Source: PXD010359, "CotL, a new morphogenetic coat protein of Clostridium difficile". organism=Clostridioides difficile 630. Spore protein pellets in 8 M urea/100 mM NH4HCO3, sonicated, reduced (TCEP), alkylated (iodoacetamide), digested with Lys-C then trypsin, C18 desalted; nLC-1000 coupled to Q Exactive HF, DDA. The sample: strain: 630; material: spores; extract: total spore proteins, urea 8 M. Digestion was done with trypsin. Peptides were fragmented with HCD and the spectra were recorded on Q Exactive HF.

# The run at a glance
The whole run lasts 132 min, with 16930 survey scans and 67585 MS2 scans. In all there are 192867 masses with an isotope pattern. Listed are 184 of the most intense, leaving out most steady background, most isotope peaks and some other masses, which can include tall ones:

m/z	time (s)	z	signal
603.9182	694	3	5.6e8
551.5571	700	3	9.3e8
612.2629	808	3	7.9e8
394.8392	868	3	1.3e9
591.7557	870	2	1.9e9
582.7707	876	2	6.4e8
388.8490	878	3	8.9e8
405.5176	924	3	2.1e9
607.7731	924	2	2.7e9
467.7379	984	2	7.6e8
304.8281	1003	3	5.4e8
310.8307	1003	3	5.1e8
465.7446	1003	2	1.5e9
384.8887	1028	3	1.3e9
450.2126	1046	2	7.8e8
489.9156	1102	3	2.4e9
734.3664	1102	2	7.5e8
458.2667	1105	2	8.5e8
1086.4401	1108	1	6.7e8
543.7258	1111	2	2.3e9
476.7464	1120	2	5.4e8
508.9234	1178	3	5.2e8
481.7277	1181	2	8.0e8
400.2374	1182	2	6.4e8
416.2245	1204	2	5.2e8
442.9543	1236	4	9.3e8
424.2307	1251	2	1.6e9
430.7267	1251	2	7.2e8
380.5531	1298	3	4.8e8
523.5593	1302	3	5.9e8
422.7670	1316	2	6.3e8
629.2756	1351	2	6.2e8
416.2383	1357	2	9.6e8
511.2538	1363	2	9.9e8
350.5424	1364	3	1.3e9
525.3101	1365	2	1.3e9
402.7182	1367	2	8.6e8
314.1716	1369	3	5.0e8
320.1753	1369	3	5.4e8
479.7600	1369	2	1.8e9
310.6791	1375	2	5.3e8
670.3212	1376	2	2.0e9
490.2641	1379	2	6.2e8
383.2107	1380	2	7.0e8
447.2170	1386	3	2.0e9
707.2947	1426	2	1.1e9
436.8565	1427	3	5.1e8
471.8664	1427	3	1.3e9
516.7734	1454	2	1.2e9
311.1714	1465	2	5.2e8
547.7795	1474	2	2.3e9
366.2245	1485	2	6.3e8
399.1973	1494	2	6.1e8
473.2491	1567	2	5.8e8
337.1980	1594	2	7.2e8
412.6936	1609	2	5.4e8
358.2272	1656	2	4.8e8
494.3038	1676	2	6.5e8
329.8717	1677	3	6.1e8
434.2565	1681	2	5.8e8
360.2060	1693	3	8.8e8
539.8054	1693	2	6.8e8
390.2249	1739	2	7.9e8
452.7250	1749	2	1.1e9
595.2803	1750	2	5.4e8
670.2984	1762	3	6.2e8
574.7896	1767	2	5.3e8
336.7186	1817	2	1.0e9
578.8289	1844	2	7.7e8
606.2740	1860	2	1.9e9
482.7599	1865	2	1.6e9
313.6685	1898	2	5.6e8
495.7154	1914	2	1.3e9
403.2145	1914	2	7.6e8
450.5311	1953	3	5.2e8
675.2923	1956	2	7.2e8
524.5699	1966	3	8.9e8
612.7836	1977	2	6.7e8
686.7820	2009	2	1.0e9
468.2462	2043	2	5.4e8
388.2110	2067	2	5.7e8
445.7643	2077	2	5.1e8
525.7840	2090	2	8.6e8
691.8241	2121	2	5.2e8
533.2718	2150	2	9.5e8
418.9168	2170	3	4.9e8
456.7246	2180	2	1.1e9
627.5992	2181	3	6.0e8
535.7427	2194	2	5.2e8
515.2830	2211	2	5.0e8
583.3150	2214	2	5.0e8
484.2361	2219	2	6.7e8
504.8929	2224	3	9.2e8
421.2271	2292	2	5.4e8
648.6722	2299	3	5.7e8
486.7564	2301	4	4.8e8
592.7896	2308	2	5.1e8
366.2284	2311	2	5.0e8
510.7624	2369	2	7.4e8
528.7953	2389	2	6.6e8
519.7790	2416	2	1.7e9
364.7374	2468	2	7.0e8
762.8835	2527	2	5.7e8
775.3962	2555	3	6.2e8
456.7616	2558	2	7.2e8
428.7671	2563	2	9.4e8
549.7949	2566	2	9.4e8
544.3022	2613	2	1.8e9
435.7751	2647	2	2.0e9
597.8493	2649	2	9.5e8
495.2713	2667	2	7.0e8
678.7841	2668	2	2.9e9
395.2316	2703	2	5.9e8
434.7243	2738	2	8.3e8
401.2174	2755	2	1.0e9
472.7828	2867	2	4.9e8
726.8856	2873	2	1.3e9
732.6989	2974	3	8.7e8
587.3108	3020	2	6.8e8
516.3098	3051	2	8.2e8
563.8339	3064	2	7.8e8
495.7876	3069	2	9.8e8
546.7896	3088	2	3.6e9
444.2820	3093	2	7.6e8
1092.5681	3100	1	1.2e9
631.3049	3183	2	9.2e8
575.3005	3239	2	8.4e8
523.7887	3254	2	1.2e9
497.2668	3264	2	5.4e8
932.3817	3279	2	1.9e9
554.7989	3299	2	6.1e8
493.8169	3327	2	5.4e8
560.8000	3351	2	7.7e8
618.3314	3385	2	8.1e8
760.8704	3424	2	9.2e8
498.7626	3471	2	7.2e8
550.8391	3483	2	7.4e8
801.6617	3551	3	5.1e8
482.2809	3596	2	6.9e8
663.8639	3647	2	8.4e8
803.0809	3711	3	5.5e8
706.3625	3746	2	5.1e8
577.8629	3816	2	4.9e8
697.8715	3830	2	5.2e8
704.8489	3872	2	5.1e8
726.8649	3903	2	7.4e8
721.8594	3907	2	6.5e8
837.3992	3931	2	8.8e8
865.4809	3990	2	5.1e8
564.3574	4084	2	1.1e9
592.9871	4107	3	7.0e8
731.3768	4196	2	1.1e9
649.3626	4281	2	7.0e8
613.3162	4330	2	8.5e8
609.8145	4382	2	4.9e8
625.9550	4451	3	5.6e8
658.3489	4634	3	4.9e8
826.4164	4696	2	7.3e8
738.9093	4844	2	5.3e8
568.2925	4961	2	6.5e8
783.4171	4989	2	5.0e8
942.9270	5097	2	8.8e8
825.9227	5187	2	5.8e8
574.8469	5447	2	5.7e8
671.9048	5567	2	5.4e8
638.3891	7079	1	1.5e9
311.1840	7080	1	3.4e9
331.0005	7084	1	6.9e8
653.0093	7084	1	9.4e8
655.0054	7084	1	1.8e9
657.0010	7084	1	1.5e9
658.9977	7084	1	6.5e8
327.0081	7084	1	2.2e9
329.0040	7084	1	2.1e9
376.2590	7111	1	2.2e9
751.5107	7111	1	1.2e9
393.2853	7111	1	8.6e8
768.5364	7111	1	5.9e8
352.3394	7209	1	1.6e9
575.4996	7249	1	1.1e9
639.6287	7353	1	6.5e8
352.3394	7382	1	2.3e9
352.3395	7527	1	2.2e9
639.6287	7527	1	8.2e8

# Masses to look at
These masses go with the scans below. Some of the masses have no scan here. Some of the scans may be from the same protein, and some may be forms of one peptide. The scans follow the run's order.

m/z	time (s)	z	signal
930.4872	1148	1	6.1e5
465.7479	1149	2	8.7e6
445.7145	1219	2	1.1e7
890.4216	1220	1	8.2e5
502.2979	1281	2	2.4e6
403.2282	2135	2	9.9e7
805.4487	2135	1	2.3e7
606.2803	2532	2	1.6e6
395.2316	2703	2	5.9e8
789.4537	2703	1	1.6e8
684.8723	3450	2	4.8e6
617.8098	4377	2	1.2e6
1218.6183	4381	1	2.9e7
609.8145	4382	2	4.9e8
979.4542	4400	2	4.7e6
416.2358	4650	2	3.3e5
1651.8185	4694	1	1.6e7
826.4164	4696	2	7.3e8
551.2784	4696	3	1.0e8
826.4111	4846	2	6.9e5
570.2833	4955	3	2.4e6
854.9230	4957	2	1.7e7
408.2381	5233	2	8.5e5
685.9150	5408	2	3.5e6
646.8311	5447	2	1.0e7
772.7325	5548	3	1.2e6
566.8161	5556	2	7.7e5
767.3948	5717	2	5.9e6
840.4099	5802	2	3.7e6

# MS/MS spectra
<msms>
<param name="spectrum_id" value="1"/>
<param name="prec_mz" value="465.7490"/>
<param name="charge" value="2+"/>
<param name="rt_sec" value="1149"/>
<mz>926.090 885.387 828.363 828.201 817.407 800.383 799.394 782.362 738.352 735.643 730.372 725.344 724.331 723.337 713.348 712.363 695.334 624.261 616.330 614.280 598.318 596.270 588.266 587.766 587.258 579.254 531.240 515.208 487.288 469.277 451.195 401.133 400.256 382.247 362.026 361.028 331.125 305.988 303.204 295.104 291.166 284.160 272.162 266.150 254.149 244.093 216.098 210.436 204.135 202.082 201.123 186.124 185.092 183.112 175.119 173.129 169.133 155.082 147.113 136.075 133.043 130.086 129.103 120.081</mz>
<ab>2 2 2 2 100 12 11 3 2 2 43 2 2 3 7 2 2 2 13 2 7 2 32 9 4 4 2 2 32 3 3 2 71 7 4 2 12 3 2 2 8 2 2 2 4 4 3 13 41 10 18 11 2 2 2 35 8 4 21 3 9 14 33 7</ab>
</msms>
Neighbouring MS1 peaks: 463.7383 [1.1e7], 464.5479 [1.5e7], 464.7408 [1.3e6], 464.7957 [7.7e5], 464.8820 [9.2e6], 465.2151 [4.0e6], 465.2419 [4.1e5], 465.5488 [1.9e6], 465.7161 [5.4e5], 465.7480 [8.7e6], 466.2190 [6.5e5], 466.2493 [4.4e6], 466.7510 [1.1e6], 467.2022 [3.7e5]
Top hit: ISNESPVGK (very high)
Protein: Transcription elongation factor GreA (greA, Q181F4)
Peaks accounted for:
y1-H2O 129.103
y1-NH3 130.086
y1 147.113
a2 173.129
b2-H2O 183.112
internal SP 185.092
y2-H2O 186.124
b2 201.123
internal SN 202.082
y2 204.135
internal NE-CO 216.098
internal NE 244.093
internal PVG 254.149
internal SPV-H2O 266.150
internal SPV 284.160
y3 303.204
internal SNE 331.125
y4-H2O 382.247
y4 400.256
y5-H2O 469.277
y5 487.288
b5 531.240
y6-H2O 598.318
y6 616.330
y7-H2O 712.363
y7-NH3 713.348
y7 730.372
y8-H2O 799.394
y8-NH3 800.383
y8 817.407

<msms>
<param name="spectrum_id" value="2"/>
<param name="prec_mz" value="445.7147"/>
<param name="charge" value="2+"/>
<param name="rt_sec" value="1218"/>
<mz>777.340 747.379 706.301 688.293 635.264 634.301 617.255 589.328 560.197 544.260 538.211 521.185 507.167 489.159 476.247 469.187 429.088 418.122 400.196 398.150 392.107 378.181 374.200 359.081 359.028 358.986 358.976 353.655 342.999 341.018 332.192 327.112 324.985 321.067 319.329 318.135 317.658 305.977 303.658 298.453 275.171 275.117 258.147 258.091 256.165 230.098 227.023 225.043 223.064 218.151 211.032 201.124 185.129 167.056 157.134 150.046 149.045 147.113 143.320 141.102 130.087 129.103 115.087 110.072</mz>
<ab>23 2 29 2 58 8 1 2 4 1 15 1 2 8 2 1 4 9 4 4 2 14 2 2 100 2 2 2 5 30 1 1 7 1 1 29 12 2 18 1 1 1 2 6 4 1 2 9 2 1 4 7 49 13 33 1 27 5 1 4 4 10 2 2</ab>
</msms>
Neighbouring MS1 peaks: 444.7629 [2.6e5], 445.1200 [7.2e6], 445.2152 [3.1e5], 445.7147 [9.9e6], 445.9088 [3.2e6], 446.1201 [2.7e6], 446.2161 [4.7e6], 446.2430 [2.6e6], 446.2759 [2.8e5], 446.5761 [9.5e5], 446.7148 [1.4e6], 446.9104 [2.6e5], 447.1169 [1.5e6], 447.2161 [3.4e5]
Top hit: IAAPC(+57.02)C(+57.02)AK (very high)
Protein: (R)-2-hydroxy-4-methylpentanoate CoA-transferase (hadA, Q5U921)
Peaks accounted for:
y1-H2O 129.103
y1-NH3 130.087
y1 147.113
a2 157.134
b2 185.129
y2-NH3 201.124
y2 218.151
internal PC(+57.02)-CO 230.098
b3 256.165
internal PC(+57.02) 258.091
y5 2+ 318.135
internal C(+57.02)C(+57.02) 321.067
y6 2+ 353.655
y3 378.181
internal C(+57.02)C(+57.02)A 392.107
internal PC(+57.02)C(+57.02) 418.122
internal APC(+57.02)C(+57.02) 489.159
y4-NH3 521.185
y4 538.211
y5 635.264
y6 706.301
y7 777.340

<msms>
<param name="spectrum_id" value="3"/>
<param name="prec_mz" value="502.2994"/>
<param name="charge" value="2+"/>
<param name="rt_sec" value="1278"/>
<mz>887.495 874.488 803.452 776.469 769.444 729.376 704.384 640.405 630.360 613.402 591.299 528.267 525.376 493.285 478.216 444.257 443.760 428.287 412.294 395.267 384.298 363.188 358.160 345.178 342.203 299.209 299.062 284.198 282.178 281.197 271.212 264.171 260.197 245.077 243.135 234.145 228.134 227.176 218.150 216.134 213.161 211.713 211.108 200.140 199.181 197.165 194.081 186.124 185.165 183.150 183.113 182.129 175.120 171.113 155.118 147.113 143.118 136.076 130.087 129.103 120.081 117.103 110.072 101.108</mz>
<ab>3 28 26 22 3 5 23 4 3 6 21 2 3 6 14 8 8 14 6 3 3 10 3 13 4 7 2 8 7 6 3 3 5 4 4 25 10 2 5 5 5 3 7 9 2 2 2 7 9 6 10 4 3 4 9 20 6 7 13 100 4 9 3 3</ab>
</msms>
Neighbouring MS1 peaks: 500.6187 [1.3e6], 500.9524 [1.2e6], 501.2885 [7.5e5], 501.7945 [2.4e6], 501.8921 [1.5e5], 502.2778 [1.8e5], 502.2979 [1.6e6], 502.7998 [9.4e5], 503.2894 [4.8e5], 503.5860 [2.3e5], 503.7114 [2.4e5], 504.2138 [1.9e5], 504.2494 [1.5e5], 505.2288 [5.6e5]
Top hit: KAVIIDESK at M+1 (very high)
Protein: Transcription elongation factor GreA (greA, Q181F4)
Peaks accounted for:
a1 101.108
y1-H2O 129.103
y1-NH3 130.087
internal AV-CO 143.118
y1 147.113
internal AV 171.113
b2-H2O 182.129
b2-NH3 183.113
internal VI-CO 185.165
internal II-CO 199.181
b2 200.140
internal VI 213.161
y2-H2O 216.134
internal II 227.176
y2 234.145
internal DE 245.077
a3 271.212
b3-H2O 281.197
b3-NH3 282.178
internal AVI 284.198
b3 299.209
internal IID 342.203
y3-H2O 345.178
internal IDE 358.160
y3 363.188
a4 384.298
b4-NH3 395.267
b4 412.294
y4 478.216
precursor-NH3 2+ 493.285
b5 525.376
y5 591.299
b6 640.405
y6 704.384
b7 769.444
y7 803.452
y8 874.488

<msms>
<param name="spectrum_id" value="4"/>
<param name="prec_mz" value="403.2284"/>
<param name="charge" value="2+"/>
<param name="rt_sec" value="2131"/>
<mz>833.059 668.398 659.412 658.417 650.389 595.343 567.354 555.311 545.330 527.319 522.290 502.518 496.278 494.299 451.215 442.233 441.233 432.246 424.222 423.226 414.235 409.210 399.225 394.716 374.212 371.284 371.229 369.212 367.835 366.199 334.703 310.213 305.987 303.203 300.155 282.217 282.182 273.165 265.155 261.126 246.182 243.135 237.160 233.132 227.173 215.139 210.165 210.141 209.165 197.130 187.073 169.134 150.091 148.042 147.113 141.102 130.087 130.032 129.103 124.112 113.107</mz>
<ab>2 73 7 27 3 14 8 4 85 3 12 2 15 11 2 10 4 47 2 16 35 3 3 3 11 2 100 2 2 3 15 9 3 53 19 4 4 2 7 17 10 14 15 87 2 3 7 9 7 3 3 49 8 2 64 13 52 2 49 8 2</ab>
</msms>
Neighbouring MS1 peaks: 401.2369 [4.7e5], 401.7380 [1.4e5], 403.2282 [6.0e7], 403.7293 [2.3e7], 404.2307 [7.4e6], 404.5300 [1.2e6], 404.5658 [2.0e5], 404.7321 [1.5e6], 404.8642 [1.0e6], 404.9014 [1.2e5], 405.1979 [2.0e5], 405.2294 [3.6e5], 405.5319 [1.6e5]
Top hit: M(+15.99)LLEGVK (very high)
Protein: (R)-2-hydroxy-4-methylpentanoate CoA-transferase (hadA, Q5U921)
Peaks accounted for:
y1-H2O 129.103
y1-NH3 130.087
y1 147.113
internal EG 187.073
b2-CH4SO 197.130
internal LE-CO 215.139
a2 233.132
internal LE 243.135
y2 246.182
b2 261.126
internal LEG 300.155
y3 303.203
b3-CH4SO 310.213
precursor-CH4SO 2+ 371.229
b3 374.212
precursor-NH3 2+ 394.716
internal LEGV 399.225
y4-H2O 414.235
y4 432.246
b5-CH4SO 496.278
y5-H2O 527.319
y5 545.330
b6-CH4SO 595.343
y6 658.417

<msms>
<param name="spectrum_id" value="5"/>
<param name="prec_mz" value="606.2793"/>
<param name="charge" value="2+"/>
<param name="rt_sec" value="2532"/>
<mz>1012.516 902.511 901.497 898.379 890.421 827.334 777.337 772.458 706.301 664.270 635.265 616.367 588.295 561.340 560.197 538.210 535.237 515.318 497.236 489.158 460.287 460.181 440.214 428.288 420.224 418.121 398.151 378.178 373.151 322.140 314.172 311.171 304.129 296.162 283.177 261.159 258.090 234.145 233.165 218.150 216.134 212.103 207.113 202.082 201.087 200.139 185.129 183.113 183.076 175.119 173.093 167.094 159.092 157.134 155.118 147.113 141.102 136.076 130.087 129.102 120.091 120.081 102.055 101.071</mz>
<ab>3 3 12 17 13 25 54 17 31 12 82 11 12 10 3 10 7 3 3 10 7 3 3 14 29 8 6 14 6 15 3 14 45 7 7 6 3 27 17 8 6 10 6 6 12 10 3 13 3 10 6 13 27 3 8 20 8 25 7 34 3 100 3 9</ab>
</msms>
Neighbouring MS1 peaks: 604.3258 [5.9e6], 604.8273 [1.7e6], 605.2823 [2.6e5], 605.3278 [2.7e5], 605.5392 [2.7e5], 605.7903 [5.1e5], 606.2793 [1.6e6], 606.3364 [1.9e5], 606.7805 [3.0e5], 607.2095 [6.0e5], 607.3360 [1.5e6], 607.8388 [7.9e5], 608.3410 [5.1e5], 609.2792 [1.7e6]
Relative to scan 2, this peptide measures about 321.13 Da heavier. Shared peaks include scan 2's y1, y2, y3, y4, y5, y6 and y7.
Top hit: SSFIAAPC(+57.02)C(+57.02)AK (very high)
Protein: (R)-2-hydroxy-4-methylpentanoate CoA-transferase (hadA, Q5U921)
Peaks accounted for:
immonium F 120.081
y1-H2O 129.102
y1-NH3 130.087
y1 147.113
internal IA-CO 157.134
internal IA 185.129
y2-H2O 200.139
y2 218.150
internal FI-CO 233.165
internal PC(+57.02) 258.090
internal FI 261.159
b3-H2O 304.129
b3 322.140
y3 378.178
internal PC(+57.02)C(+57.02) 418.121
internal APC(+57.02)C(+57.02) 489.158
y4 538.210
y5 635.265
y6 706.301
y7 777.337
y8 890.421

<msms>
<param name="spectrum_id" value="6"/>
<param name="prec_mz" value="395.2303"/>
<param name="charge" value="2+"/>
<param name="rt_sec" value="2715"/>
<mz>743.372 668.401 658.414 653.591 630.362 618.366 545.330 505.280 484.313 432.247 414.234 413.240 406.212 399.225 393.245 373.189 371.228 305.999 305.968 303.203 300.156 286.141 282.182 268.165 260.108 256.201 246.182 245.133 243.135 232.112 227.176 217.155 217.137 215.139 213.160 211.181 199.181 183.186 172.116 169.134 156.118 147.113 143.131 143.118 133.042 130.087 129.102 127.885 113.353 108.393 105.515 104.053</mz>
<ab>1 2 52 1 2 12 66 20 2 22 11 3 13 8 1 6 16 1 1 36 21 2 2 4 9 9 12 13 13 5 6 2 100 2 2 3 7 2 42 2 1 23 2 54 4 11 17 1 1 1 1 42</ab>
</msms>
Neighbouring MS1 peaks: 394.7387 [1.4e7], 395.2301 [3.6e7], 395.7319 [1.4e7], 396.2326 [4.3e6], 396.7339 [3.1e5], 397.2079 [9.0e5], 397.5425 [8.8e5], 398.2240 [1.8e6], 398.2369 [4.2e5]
Compared with scan 4, this peptide measures about 16.00 Da lighter. The peaks in common include that scan's y1, y2, y3, y4, y5 and y6. Shifted by that mass: scan 4's b2 to 245.133.
Top hit: MLLEGVK (very high)
Protein: (R)-2-hydroxy-4-methylpentanoate CoA-transferase (hadA, Q5U921)
Peaks accounted for:
immonium M 104.053
y1-H2O 129.102
y1-NH3 130.087
y1 147.113
internal LL-CO 199.181
internal LE-CO 215.139
a2 217.137
internal LL 227.176
internal LE 243.135
b2 245.133
y2 246.182
internal EGV 286.141
internal LEG 300.156
y3 303.203
internal LEGV 399.225
internal LLEG 413.240
y4-H2O 414.234
y4 432.247
y5 545.330
y6 658.414

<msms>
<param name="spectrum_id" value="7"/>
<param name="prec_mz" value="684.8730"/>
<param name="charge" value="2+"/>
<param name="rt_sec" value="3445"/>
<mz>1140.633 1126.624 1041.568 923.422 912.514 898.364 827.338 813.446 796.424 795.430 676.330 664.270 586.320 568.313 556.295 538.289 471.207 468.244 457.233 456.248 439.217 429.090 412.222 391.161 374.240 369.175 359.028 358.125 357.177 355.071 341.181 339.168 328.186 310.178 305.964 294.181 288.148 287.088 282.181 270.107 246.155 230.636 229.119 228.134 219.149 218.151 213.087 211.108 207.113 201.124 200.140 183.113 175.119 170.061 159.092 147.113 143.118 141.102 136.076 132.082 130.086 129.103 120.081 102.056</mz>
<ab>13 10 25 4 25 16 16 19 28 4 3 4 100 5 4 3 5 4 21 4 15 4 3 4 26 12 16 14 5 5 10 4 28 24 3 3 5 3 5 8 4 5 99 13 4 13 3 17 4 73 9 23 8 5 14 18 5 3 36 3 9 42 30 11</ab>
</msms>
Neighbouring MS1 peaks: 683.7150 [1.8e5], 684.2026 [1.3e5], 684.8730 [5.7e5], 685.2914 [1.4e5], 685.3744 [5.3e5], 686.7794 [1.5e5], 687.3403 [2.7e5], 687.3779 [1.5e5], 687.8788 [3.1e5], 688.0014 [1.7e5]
Top hit: EVVEVQVPDGVAK (very high)
Protein: Transcription elongation factor GreA (greA, Q181F4)
Peaks accounted for:
a1 102.056
y1-H2O 129.103
y1-NH3 130.086
y1 147.113
y2-H2O 200.140
a2 201.124
b2-H2O 211.108
internal PD 213.087
y2 218.151
internal VQ 228.134
b2 229.119
internal PDG 270.107
b3-H2O 310.178
b3 328.186
internal EVQ-H2O 339.168
internal EVQ 357.177
internal VPDG 369.175
y4 374.240
b4-H2O 439.217
internal VEVQ 456.248
b4 457.233
b5-H2O 538.289
b5 556.295
y6-H2O 568.313
y6 586.320
y8-H2O 795.430
y8-NH3 796.424
y8 813.446
y9 912.514
y10 1041.568
y11 1140.633

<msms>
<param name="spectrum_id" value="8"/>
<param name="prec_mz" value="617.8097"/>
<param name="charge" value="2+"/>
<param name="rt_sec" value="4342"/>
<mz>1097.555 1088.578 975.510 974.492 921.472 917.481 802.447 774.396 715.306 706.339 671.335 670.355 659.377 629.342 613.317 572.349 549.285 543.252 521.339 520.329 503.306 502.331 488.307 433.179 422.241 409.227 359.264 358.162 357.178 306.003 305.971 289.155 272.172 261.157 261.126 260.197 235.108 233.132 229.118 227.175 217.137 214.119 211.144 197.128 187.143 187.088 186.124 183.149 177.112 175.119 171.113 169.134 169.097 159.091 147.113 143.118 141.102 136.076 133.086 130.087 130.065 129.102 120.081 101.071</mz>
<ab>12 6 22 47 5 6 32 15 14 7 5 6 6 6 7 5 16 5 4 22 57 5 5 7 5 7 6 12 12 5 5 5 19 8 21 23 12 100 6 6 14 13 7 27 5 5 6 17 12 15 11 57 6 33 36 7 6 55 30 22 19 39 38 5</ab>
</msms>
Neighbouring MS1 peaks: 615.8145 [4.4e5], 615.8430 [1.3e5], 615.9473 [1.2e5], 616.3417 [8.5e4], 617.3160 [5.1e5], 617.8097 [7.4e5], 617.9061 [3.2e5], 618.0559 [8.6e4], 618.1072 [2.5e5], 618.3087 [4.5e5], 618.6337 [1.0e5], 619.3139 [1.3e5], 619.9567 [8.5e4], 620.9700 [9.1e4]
Top hit: M(+15.99)LGDWGAEVIK (very high)
Protein: (R)-2-hydroxy-4-methylpentanoate CoA-transferase (hadA, Q5U921)
Peaks accounted for:
y1-H2O 129.102
y1-NH3 130.087
y1 147.113
immonium W 159.091
b2-CH4SO 197.128
a2 233.132
y2 260.197
b2 261.126
internal GAEV 357.178
y3 359.264
b4 433.179
y4 488.307
y7 802.447
y8 917.481
y9 974.492

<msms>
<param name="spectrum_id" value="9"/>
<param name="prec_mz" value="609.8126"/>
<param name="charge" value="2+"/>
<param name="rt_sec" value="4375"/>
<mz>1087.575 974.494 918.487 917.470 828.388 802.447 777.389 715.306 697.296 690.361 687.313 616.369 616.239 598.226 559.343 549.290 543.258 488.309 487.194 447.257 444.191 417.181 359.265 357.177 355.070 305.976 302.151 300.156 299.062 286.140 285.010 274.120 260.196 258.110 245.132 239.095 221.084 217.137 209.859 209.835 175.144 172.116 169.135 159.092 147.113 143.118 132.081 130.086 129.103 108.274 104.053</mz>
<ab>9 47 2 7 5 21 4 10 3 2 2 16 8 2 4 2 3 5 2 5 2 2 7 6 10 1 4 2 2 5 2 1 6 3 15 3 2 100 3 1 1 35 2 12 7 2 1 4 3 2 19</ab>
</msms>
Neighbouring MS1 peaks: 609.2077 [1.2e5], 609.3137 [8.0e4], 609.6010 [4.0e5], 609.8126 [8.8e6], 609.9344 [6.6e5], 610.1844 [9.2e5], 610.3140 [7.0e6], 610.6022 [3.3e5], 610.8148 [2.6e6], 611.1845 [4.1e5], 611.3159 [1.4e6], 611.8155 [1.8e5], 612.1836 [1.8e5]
Compared with scan 8, the neutral mass is about 15.99 Da lighter. The peaks in common include that scan's y1, y2, y3, y4, y7, y8 and y9. Moved by the same mass: scan 8's b2 to 245.132, b4 to 417.181.
Top hit: MLGDWGAEVIK (very high)
Protein: (R)-2-hydroxy-4-methylpentanoate CoA-transferase (hadA, Q5U921)
Peaks accounted for:
immonium M 104.053
y1-H2O 129.103
y1-NH3 130.086
y1 147.113
immonium W 159.092
a2 217.137
b2 245.132
internal GAE 258.110
y2 260.196
internal LGD 286.140
internal AEV 300.156
b3 302.151
internal GAEV 357.177
y3 359.265
b4 417.181
internal WGAE 444.191
y4 488.309
y5 559.343
y6 616.369
y7 802.447
y8 917.470
y9 974.494
y10 1087.575

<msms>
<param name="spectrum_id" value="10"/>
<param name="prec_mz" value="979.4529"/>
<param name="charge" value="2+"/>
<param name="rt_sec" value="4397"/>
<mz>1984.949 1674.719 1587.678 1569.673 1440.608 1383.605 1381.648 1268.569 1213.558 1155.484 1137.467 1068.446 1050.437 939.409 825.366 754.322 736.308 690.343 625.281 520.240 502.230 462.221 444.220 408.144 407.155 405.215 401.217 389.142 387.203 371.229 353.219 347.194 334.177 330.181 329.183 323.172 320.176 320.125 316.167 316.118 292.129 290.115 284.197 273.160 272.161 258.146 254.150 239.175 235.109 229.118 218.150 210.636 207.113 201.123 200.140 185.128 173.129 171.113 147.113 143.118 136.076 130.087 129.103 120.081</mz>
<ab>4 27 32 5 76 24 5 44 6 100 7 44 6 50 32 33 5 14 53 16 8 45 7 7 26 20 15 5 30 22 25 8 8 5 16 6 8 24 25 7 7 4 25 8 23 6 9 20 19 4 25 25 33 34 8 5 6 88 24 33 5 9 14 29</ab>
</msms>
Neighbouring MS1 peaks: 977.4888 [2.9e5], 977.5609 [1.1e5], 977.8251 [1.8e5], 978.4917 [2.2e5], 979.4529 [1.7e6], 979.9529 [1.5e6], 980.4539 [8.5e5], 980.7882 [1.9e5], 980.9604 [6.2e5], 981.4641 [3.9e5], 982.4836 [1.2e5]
Top hit: VAISFGDLSENAEYDEAK (very high)
Protein: Transcription elongation factor GreA (greA, Q181F4)
Peaks accounted for:
immonium F 120.081
y1-H2O 129.103
y1-NH3 130.087
immonium Y 136.076
a2 143.118
y1 147.113
b2 171.113
internal AI 185.128
y2-H2O 200.140
y2-NH3 201.123
internal SF-CO 207.113
y2 218.150
internal DL 229.118
internal SF 235.109
internal AIS-H2O 254.150
internal AIS 272.161
b3 284.197
internal SFG 292.129
internal FGD 320.125
y3-H2O 329.183
y3 347.194
b4-H2O 353.219
b4 371.229
internal ISFG 405.215
internal SFGD 407.155
internal EYD 408.144
y4 462.221
y5 625.281
b7 690.343
y6-H2O 736.308
y6 754.322
y7 825.366
y8 939.409
y9-H2O 1050.437
y9 1068.446
y10-H2O 1137.467
y10 1155.484
y11 1268.569
y12 1383.605
y13 1440.608
y14-H2O 1569.673
y14 1587.678
y15 1674.719

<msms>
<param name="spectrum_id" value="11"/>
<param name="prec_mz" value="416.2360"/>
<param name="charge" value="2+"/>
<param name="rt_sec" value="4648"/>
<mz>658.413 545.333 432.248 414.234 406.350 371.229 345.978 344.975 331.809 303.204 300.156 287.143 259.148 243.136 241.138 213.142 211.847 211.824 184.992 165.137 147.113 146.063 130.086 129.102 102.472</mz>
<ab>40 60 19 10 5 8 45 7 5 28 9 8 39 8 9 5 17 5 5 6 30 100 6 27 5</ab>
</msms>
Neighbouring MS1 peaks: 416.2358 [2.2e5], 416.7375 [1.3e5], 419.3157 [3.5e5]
Compared with scan 6, this peptide measures about 42.01 Da heavier. The peaks in common include that scan's y1, y3, y4, y5 and y6. Shifted by that mass: scan 6's b2 to 287.143.
Top hit: (+42.01)-MLLEGVK (very high)
Protein: (R)-2-hydroxy-4-methylpentanoate CoA-transferase (hadA, Q5U921)
Peaks accounted for:
y1-H2O 129.102
y1-NH3 130.086
a1 146.063
y1 147.113
internal LE 243.136
a2 259.148
b2 287.143
internal LEG 300.156
y3 303.204
y4-H2O 414.234
y4 432.248
y5 545.333
y6 658.413

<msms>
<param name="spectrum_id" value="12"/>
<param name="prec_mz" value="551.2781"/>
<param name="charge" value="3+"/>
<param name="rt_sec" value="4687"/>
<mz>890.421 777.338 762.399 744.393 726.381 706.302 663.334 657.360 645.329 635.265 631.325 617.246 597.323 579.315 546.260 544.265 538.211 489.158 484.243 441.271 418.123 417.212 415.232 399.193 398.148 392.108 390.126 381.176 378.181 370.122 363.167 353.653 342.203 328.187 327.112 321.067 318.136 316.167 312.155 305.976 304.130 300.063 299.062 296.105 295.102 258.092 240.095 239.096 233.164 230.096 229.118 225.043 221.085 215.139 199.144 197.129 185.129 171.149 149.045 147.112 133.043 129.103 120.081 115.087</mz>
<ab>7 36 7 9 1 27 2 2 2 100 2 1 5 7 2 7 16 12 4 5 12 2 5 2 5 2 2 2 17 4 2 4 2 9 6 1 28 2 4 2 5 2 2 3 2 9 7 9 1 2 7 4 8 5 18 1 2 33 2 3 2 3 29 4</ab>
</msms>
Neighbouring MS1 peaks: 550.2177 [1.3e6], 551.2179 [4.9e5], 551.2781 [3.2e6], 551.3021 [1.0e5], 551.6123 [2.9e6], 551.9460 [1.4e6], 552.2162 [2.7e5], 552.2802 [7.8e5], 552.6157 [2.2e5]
Against scan 5, this peptide measures about 440.27 Da heavier. The peaks in common include that scan's y1, y3, y4, y5, y6, y7 and y8. Moved by the same mass: that scan's b3 to 762.399 (b7 here).
Top hit: VVELSSFIAAPC(+57.02)C(+57.02)AK (very high)
Protein: (R)-2-hydroxy-4-methylpentanoate CoA-transferase (hadA, Q5U921)
Peaks accounted for:
immonium F 120.081
y1-H2O 129.103
immonium C(cam) 133.043
y1 147.112
a2 171.149
internal IA 185.129
b2 199.144
internal VE 229.118
internal PC(+57.02)-CO 230.096
internal PC(+57.02) 258.092
y5 2+ 318.136
internal C(+57.02)C(+57.02) 321.067
b3 328.187
internal VEL 342.203
y6 2+ 353.653
y3 378.181
internal C(+57.02)C(+57.02)A 392.108
internal PC(+57.02)C(+57.02) 418.123
b4 441.271
internal APC(+57.02)C(+57.02) 489.158
y4 538.211
b6-H2O 597.323
y5 635.265
y6 706.302
b7-H2O 744.393
b7 762.399
y7 777.338
y8 890.421

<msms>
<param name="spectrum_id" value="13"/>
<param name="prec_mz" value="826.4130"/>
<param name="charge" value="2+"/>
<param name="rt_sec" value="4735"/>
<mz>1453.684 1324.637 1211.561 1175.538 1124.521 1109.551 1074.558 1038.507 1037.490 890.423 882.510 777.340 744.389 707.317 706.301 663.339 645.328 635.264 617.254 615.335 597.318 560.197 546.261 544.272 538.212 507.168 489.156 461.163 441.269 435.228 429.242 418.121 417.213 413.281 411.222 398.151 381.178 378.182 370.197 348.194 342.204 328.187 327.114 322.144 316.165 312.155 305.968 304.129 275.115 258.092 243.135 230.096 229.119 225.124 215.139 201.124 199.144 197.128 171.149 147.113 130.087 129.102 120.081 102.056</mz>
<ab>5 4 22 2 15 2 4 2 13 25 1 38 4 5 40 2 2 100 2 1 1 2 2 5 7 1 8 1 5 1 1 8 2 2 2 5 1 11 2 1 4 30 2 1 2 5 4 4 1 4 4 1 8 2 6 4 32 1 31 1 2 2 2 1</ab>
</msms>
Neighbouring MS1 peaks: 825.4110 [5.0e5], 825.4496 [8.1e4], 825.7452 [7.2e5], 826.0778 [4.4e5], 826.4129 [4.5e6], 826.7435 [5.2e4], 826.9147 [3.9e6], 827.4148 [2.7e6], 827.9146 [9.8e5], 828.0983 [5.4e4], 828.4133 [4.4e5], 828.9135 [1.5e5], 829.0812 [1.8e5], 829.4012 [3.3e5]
The same neutral mass as scan 12, at another charge. The peaks in common include that scan's b4, y1, y3, y4, y5, y6, y7 and y8.
Top hit: VVELSSFIAAPC(+57.02)C(+57.02)AK (very high)
Protein: (R)-2-hydroxy-4-methylpentanoate CoA-transferase (hadA, Q5U921)
Peaks accounted for:
immonium E 102.056
immonium F 120.081
y1-H2O 129.102
y1-NH3 130.087
y1 147.113
a2 171.149
b2 199.144
y2-NH3 201.124
internal EL-CO 215.139
internal EL-H2O 225.124
internal VE 229.119
internal PC(+57.02)-CO 230.096
internal EL 243.135
internal PC(+57.02) 258.092
b3 328.187
internal VEL 342.204
internal SFI 348.194
y3 378.182
internal PC(+57.02)C(+57.02) 418.121
b4 441.269
internal APC(+57.02)C(+57.02) 489.156
y4 538.212
b6 615.335
y5 635.264
y6 706.301
b7-H2O 744.389
y7 777.340
y8 890.423
y9 1037.490
y10 1124.521
y11 1211.561
y12 1324.637
y13 1453.684

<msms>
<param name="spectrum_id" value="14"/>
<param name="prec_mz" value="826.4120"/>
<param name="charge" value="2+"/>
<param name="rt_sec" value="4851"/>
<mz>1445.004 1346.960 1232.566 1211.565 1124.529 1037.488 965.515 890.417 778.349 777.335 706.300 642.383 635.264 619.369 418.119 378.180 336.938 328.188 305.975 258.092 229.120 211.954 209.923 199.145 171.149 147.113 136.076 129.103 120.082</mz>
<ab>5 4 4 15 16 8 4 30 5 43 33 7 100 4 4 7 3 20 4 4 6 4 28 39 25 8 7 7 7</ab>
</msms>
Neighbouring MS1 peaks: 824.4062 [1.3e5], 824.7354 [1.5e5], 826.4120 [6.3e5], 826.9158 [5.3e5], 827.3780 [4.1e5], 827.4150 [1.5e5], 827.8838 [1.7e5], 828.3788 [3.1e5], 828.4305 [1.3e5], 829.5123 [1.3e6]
The same precursor as scan 13, but 2 min later. The peaks in common include that scan's y3, y5, y6, y7, y8, y9, y10 and y11.
Top hit: VVELSSFIAAPC(+57.02)C(+57.02)AK (very high)
Protein: (R)-2-hydroxy-4-methylpentanoate CoA-transferase (hadA, Q5U921)
Peaks accounted for:
immonium F 120.082
y1-H2O 129.103
y1 147.113
a2 171.149
b2 199.145
internal VE 229.120
internal PC(+57.02) 258.092
b3 328.188
y3 378.180
internal PC(+57.02)C(+57.02) 418.119
y5 635.264
y6 706.300
y7 777.335
y8 890.417
y9 1037.488
y10 1124.529
y11 1211.565

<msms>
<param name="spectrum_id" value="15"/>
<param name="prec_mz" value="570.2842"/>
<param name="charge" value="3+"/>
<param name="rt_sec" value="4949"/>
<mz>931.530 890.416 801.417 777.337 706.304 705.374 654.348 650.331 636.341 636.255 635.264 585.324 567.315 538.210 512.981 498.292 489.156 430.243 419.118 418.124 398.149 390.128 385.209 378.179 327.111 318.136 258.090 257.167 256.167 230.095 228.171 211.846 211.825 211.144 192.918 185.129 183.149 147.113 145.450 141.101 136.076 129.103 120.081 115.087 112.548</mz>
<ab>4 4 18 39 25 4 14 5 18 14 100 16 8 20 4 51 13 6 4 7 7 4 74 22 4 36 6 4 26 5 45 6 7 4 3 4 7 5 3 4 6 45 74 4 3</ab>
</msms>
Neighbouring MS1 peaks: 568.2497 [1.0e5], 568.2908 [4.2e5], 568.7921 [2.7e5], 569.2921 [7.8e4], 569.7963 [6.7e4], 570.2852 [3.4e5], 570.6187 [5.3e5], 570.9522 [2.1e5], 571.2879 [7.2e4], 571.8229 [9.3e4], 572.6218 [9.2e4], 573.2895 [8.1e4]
Relative to scan 12, the neutral mass is about 57.02 Da heavier. The peaks in common include scan 12's y1, y3, y4, y5, y5 2+, y6, y7 and y8. Shifted by that mass: that scan's b2 to 256.167, b3 to 385.209, b4 to 498.292.
Top hit: (+57.02)-VVELSSFIAAPC(+57.02)C(+57.02)AK (moderate)
Protein: (R)-2-hydroxy-4-methylpentanoate CoA-transferase (hadA, Q5U921), if the peptide is right
Peaks accounted for:
immonium F 120.081
a1 129.103
y1 147.113
internal IA 185.129
a2 228.171
internal PC(+57.02)-CO 230.095
b2 256.167
internal PC(+57.02) 258.090
y5 2+ 318.136
y3 378.179
b3 385.209
internal PC(+57.02)C(+57.02) 418.124
internal APC(+57.02)C(+57.02) 489.156
b4 498.292
y4 538.210
b5-H2O 567.315
b5 585.324
y5 635.264
b6-H2O 654.348
y6 706.304
y7 777.337
b7-H2O 801.417
y8 890.416

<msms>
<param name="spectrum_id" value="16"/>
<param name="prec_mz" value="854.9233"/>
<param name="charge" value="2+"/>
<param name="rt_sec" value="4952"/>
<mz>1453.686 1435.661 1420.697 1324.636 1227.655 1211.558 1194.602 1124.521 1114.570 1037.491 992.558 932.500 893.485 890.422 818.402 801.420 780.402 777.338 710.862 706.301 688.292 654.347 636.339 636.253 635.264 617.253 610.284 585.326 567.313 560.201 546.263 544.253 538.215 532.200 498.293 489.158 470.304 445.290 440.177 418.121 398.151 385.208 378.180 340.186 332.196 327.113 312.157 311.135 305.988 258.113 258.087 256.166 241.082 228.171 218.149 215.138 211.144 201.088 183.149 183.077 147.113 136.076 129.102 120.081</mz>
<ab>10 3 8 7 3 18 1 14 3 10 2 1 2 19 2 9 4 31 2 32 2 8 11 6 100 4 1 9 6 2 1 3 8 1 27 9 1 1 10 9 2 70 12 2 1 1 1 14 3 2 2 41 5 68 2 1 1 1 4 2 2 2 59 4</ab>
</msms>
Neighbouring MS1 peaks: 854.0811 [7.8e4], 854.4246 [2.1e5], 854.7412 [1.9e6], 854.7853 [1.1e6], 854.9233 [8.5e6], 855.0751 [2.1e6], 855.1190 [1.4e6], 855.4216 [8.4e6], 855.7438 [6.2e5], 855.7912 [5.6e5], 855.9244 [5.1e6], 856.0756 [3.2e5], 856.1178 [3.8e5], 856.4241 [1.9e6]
Relative to scan 12, this peptide measures about 57.02 Da heavier. Recurring here: that scan's y1, y3, y4, y5, y6, y7 and y8. Moved by the same mass: that scan's b2 to 256.166, b3 to 385.208, b4 to 498.293.
Top hit: (+57.02)-VVELSSFIAAPC(+57.02)C(+57.02)AK (moderate)
Protein: (R)-2-hydroxy-4-methylpentanoate CoA-transferase (hadA, Q5U921), if the peptide is right
Peaks accounted for:
immonium F 120.081
a1 129.102
y1 147.113
y2 218.149
a2 228.171
b2 256.166
internal FIA 332.196
y3 378.180
b3 385.208
internal PC(+57.02)C(+57.02) 418.121
internal APC(+57.02)C(+57.02) 489.158
b4 498.293
y4 538.215
b5-H2O 567.313
b5 585.326
y5 635.264
b6-H2O 654.347
y6 706.301
y7 777.338
b7-H2O 801.420
y8 890.422
y9 1037.491
y10 1124.521
y11 1211.558
y12 1324.636
y13-H2O 1435.661
y13 1453.686

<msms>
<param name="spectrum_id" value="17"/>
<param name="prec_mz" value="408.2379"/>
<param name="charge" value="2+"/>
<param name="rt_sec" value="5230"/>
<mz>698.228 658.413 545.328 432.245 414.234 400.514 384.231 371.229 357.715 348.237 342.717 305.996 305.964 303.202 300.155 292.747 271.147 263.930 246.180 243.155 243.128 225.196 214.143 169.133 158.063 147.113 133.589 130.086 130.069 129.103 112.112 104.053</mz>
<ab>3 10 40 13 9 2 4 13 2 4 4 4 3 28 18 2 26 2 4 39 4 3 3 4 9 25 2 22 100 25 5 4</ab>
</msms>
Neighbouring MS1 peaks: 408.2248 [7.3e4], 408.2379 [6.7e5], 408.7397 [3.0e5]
Against scan 6, the neutral mass is about 26.02 Da heavier. Shared peaks include that scan's y1, y2, y3, y4, y5 and y6. Moved by the same mass: scan 6's b2 to 271.147.
Top hit: (+26.02)-MLLEGVK (high)
Protein: (R)-2-hydroxy-4-methylpentanoate CoA-transferase (hadA, Q5U921)
Peaks accounted for:
immonium M 104.053
y1-H2O 129.103
a1 130.069
y1-NH3 130.086
y1 147.113
b1 158.063
a2 243.155
y2 246.180
b2 271.147
internal LEG 300.155
y3 303.202
b3 384.231
y4-H2O 414.234
y4 432.245
y5 545.328
y6 658.413

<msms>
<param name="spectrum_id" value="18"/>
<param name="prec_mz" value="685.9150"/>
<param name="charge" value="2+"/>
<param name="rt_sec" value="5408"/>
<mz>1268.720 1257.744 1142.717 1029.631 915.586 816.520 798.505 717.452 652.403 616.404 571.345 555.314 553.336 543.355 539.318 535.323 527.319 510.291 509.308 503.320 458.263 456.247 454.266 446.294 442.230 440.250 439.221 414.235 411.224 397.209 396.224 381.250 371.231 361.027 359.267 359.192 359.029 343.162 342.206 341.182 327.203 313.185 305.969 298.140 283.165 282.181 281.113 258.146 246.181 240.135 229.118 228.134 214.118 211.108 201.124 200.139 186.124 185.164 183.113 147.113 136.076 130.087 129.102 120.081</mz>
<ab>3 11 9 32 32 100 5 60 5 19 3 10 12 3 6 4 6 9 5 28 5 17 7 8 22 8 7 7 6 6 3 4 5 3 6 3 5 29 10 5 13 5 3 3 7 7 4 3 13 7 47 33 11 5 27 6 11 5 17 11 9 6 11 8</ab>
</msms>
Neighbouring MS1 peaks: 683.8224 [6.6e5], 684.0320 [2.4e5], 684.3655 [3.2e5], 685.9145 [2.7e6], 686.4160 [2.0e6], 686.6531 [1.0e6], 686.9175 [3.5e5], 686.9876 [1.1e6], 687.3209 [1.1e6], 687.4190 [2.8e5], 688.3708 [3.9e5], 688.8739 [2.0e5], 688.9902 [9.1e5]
Top hit: IDLNVVTIGSIVK (very high)
Protein: Transcription elongation factor GreA (greA, Q181F4)
Peaks accounted for:
y1-H2O 129.102
y1-NH3 130.087
y1 147.113
internal NV-CO 186.124
internal LN-CO 200.139
a2 201.124
b2-H2O 211.108
internal NV 214.118
internal LN 228.134
b2 229.118
internal IGS-H2O 240.135
y2 246.181
internal IGS 258.146
internal NVV 313.185
internal LNV 327.203
b3 342.206
internal DLN 343.162
internal TIGS 359.192
y3 359.267
internal VTIG 371.231
internal NVVT 414.235
b4-NH3 439.221
internal DLNV 442.230
y4 446.294
b4 456.247
y5 503.320
a5 527.319
b5 555.314
y6 616.404
y7 717.452
y8-H2O 798.505
y8 816.520
y9 915.586
y10 1029.631
y11 1142.717
y12 1257.744

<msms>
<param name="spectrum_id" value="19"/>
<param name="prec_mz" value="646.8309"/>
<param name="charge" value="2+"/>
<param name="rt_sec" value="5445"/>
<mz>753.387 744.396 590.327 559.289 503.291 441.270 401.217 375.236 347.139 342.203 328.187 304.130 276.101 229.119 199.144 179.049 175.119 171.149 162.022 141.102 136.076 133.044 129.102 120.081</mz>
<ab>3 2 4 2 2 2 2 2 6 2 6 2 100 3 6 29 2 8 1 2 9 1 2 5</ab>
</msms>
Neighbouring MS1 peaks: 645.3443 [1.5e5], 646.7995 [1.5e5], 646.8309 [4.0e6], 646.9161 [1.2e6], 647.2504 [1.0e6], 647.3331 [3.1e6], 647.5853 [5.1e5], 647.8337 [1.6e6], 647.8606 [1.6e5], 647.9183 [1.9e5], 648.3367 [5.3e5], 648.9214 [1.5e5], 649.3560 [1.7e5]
Against scan 14, the neutral mass is about 359.16 Da lighter. Recurring here: scan 14's b2 and b3. Shifted by that mass: that scan's y5 to 276.101 (y2 here), y6 to 347.139 (y3 here).
Top hit: VVELSSFIAAPC(+57.02) (very high)
Protein: (R)-2-hydroxy-4-methylpentanoate CoA-transferase (hadA, Q5U921)
Peaks accounted for:
immonium F 120.081
immonium C(cam) 133.044
a2 171.149
y1 179.049
b2 199.144
internal VE 229.119
y2 276.101
b3 328.187
internal VEL 342.203
y3 347.139
b4 441.270
b7-H2O 744.396

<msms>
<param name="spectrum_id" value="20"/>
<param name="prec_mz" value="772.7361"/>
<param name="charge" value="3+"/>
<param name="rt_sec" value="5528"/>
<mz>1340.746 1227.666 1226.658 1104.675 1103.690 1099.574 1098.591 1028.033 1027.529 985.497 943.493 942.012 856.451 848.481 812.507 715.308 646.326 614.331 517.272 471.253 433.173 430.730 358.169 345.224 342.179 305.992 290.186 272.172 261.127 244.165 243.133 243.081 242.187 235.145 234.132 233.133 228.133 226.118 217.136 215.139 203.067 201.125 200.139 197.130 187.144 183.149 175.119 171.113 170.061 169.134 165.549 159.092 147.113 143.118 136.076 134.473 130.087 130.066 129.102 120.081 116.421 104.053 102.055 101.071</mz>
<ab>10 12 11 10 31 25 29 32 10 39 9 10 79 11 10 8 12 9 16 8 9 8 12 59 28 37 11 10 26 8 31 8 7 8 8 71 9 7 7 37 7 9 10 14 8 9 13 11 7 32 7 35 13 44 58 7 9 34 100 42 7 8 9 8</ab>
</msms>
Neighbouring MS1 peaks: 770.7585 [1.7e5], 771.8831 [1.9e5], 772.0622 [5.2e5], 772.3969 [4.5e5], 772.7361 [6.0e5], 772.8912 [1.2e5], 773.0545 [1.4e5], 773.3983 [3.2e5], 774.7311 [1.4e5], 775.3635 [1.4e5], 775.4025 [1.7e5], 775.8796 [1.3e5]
Top hit: M(+15.99)LGDWGAEVIKIEPIEGDGIR at M+2 (very high)
Protein: (R)-2-hydroxy-4-methylpentanoate CoA-transferase (hadA, Q5U921)
Peaks accounted for:
immonium E 102.055
immonium M 104.053
immonium W 159.092
y1 175.119
b2-CH4SO 197.130
a2 233.133
b2 261.127
y3 345.224
b4 433.173
y5 517.272
y6 646.326
y16 2+ 848.481
y8 856.451
y9 985.497
y19 2+ 1027.529
y19 2+ isotope 1028.033
y10 1098.591
y11 1226.658
y11 isotope 1227.666

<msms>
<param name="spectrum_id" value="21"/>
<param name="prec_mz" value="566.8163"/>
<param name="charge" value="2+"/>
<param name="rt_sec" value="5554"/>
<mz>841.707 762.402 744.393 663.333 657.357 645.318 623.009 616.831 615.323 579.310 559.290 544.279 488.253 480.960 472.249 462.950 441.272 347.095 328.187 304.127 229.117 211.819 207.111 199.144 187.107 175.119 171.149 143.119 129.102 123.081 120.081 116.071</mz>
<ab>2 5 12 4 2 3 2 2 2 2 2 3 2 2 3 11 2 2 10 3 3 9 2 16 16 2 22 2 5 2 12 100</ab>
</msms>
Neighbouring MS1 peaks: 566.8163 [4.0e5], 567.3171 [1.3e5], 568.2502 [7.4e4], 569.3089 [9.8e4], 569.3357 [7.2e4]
Relative to scan 19, the neutral mass is about 160.03 Da lighter. Shared peaks include that scan's b2, b3 and b4. Moved by the same mass: scan 19's y2 to 116.071 (y1 here), y3 to 187.107 (y2 here).
Top hit: VVELSSFIAAP (very high)
Protein: (R)-2-hydroxy-4-methylpentanoate CoA-transferase (hadA, Q5U921)
Peaks accounted for:
y1 116.071
immonium F 120.081
a2 171.149
y2 187.107
b2 199.144
internal VE 229.117
b3 328.187
b4 441.272
b7-H2O 744.393
b7 762.402

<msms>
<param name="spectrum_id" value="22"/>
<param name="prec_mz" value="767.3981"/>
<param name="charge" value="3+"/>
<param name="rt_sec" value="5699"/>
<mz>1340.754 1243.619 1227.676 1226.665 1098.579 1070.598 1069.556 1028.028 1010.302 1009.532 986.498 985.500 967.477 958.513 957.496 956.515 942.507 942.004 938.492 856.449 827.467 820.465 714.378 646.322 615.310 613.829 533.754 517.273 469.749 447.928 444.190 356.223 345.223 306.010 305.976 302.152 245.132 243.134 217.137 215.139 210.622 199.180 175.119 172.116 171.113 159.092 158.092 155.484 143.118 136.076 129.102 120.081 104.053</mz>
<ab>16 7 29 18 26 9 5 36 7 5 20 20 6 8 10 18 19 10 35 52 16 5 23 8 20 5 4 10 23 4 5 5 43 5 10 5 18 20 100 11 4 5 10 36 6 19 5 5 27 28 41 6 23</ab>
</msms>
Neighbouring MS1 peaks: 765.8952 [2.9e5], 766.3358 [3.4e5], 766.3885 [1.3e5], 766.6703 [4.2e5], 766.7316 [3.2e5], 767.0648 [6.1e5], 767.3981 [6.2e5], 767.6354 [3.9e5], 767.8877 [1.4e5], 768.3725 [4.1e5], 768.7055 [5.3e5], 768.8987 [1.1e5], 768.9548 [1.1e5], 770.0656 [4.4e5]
Top hit: MLGDWGAEVIKIEPIEGDGIR at M+2 (very high)
Protein: (R)-2-hydroxy-4-methylpentanoate CoA-transferase (hadA, Q5U921)
Peaks accounted for:
immonium M 104.053
internal LG-CO 143.118
y1-NH3 158.092
immonium W 159.092
internal LG 171.113
y1 175.119
internal IE-CO 215.139
a2 217.137
internal IE 243.134
b2 245.132
b3 302.152
y3 345.223
internal WGAE 444.190
y5 517.273
y11 2+ 613.829
y6 646.322
y8 856.449
y9-H2O 967.477
y9 985.500
y9 isotope 986.498
y10 1098.579
y11 1226.665
y11 isotope 1227.676

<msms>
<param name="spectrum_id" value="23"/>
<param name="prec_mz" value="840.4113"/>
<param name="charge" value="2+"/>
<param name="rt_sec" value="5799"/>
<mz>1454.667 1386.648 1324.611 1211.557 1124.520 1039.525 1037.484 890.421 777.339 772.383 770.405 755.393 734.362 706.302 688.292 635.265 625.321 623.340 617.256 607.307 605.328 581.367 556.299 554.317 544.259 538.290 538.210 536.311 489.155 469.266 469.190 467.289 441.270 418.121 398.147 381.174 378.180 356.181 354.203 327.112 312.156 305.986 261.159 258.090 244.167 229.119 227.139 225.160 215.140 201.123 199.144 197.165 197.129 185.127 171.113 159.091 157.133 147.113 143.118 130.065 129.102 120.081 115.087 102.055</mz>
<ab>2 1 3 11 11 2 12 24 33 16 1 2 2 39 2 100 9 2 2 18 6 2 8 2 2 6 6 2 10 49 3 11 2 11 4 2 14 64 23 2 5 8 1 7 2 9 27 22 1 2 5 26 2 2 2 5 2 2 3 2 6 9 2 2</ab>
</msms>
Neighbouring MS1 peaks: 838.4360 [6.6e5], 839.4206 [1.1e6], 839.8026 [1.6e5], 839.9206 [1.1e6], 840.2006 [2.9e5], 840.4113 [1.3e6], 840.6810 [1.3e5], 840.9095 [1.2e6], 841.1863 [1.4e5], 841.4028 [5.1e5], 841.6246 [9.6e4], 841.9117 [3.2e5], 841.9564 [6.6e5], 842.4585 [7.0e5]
Compared with scan 12, this peptide measures about 28.00 Da heavier. Recurring here: that scan's y1, y3, y4, y5, y6, y7 and y8. Moved by the same mass: that scan's b2 to 227.139, b3 to 356.181, b4 to 469.266.
Top hit: (+27.99)-VVELSSFIAAPC(+57.02)C(+57.02)AK (high)
Protein: (R)-2-hydroxy-4-methylpentanoate CoA-transferase (hadA, Q5U921)
Peaks accounted for:
immonium E 102.055
immonium F 120.081
y1-H2O 129.102
y1 147.113
internal IA-CO 157.133
internal IA 185.127
a2 199.144
y2-NH3 201.123
b2 227.139
internal VE 229.119
internal PC(+57.02) 258.090
internal FI 261.159
b3 356.181
y3 378.180
internal PC(+57.02)C(+57.02) 418.121
a4 441.270
b4 469.266
internal APC(+57.02)C(+57.02) 489.155
y4 538.210
b5-H2O 538.290
b5 556.299
b6-H2O 625.321
y5 635.265
y6 706.302
b7-H2O 772.383
y7 777.339
y8 890.421
y9 1037.484
y10 1124.520
y11 1211.557

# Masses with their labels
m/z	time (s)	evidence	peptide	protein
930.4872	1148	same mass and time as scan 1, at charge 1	ISNESPVGK	greA
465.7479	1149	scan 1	ISNESPVGK	greA
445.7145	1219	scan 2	IAAPC(+57.02)C(+57.02)AK	hadA
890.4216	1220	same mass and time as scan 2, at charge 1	IAAPC(+57.02)C(+57.02)AK	hadA
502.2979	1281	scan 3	KAVIIDESK at M+1	greA
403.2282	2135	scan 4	M(+15.99)LLEGVK	hadA
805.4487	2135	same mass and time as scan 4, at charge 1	M(+15.99)LLEGVK	hadA
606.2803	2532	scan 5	SSFIAAPC(+57.02)C(+57.02)AK	hadA
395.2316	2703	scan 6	MLLEGVK	hadA
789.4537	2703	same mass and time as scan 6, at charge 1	MLLEGVK	hadA
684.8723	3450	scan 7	EVVEVQVPDGVAK	greA
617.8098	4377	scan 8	M(+15.99)LGDWGAEVIK	hadA
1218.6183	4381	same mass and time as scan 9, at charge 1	MLGDWGAEVIK	hadA
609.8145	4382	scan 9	MLGDWGAEVIK	hadA
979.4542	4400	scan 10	VAISFGDLSENAEYDEAK	greA
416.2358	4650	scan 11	(+42.01)-MLLEGVK	hadA
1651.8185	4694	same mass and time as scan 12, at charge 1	VVELSSFIAAPC(+57.02)C(+57.02)AK	hadA
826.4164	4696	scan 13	VVELSSFIAAPC(+57.02)C(+57.02)AK	hadA
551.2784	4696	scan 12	VVELSSFIAAPC(+57.02)C(+57.02)AK	hadA
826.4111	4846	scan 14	VVELSSFIAAPC(+57.02)C(+57.02)AK	hadA
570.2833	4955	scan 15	(+57.02)-VVELSSFIAAPC(+57.02)C(+57.02)AK (uncertain)	hadA, if the peptide is right
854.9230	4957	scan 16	(+57.02)-VVELSSFIAAPC(+57.02)C(+57.02)AK (uncertain)	hadA, if the peptide is right
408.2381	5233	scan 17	(+26.02)-MLLEGVK	hadA
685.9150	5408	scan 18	IDLNVVTIGSIVK	greA
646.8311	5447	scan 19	VVELSSFIAAPC(+57.02)	hadA
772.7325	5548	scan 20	M(+15.99)LGDWGAEVIKIEPIEGDGIR at M+2	hadA
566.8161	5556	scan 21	VVELSSFIAAP	hadA
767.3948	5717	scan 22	MLGDWGAEVIKIEPIEGDGIR at M+2	hadA
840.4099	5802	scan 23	(+27.99)-VVELSSFIAAPC(+57.02)C(+57.02)AK	hadA

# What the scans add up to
- Scans 1, 3, 7, 10 and 18: 5 peptides of Transcription elongation factor GreA (greA, Q181F4). These scans cover residues 38-55, 74-95, 122-130 and 139-151 of its 159 residues.
- Scans 2, 4, 5, 6, 8, 9, 11, 12, 13, 14, 17, 19, 20, 21, 22 and 23: 8 peptides of (R)-2-hydroxy-4-methylpentanoate CoA-transferase (hadA, Q5U921). These scans cover residues 1-43 of its 399 residues. Scans 15 and 16 may belong here too.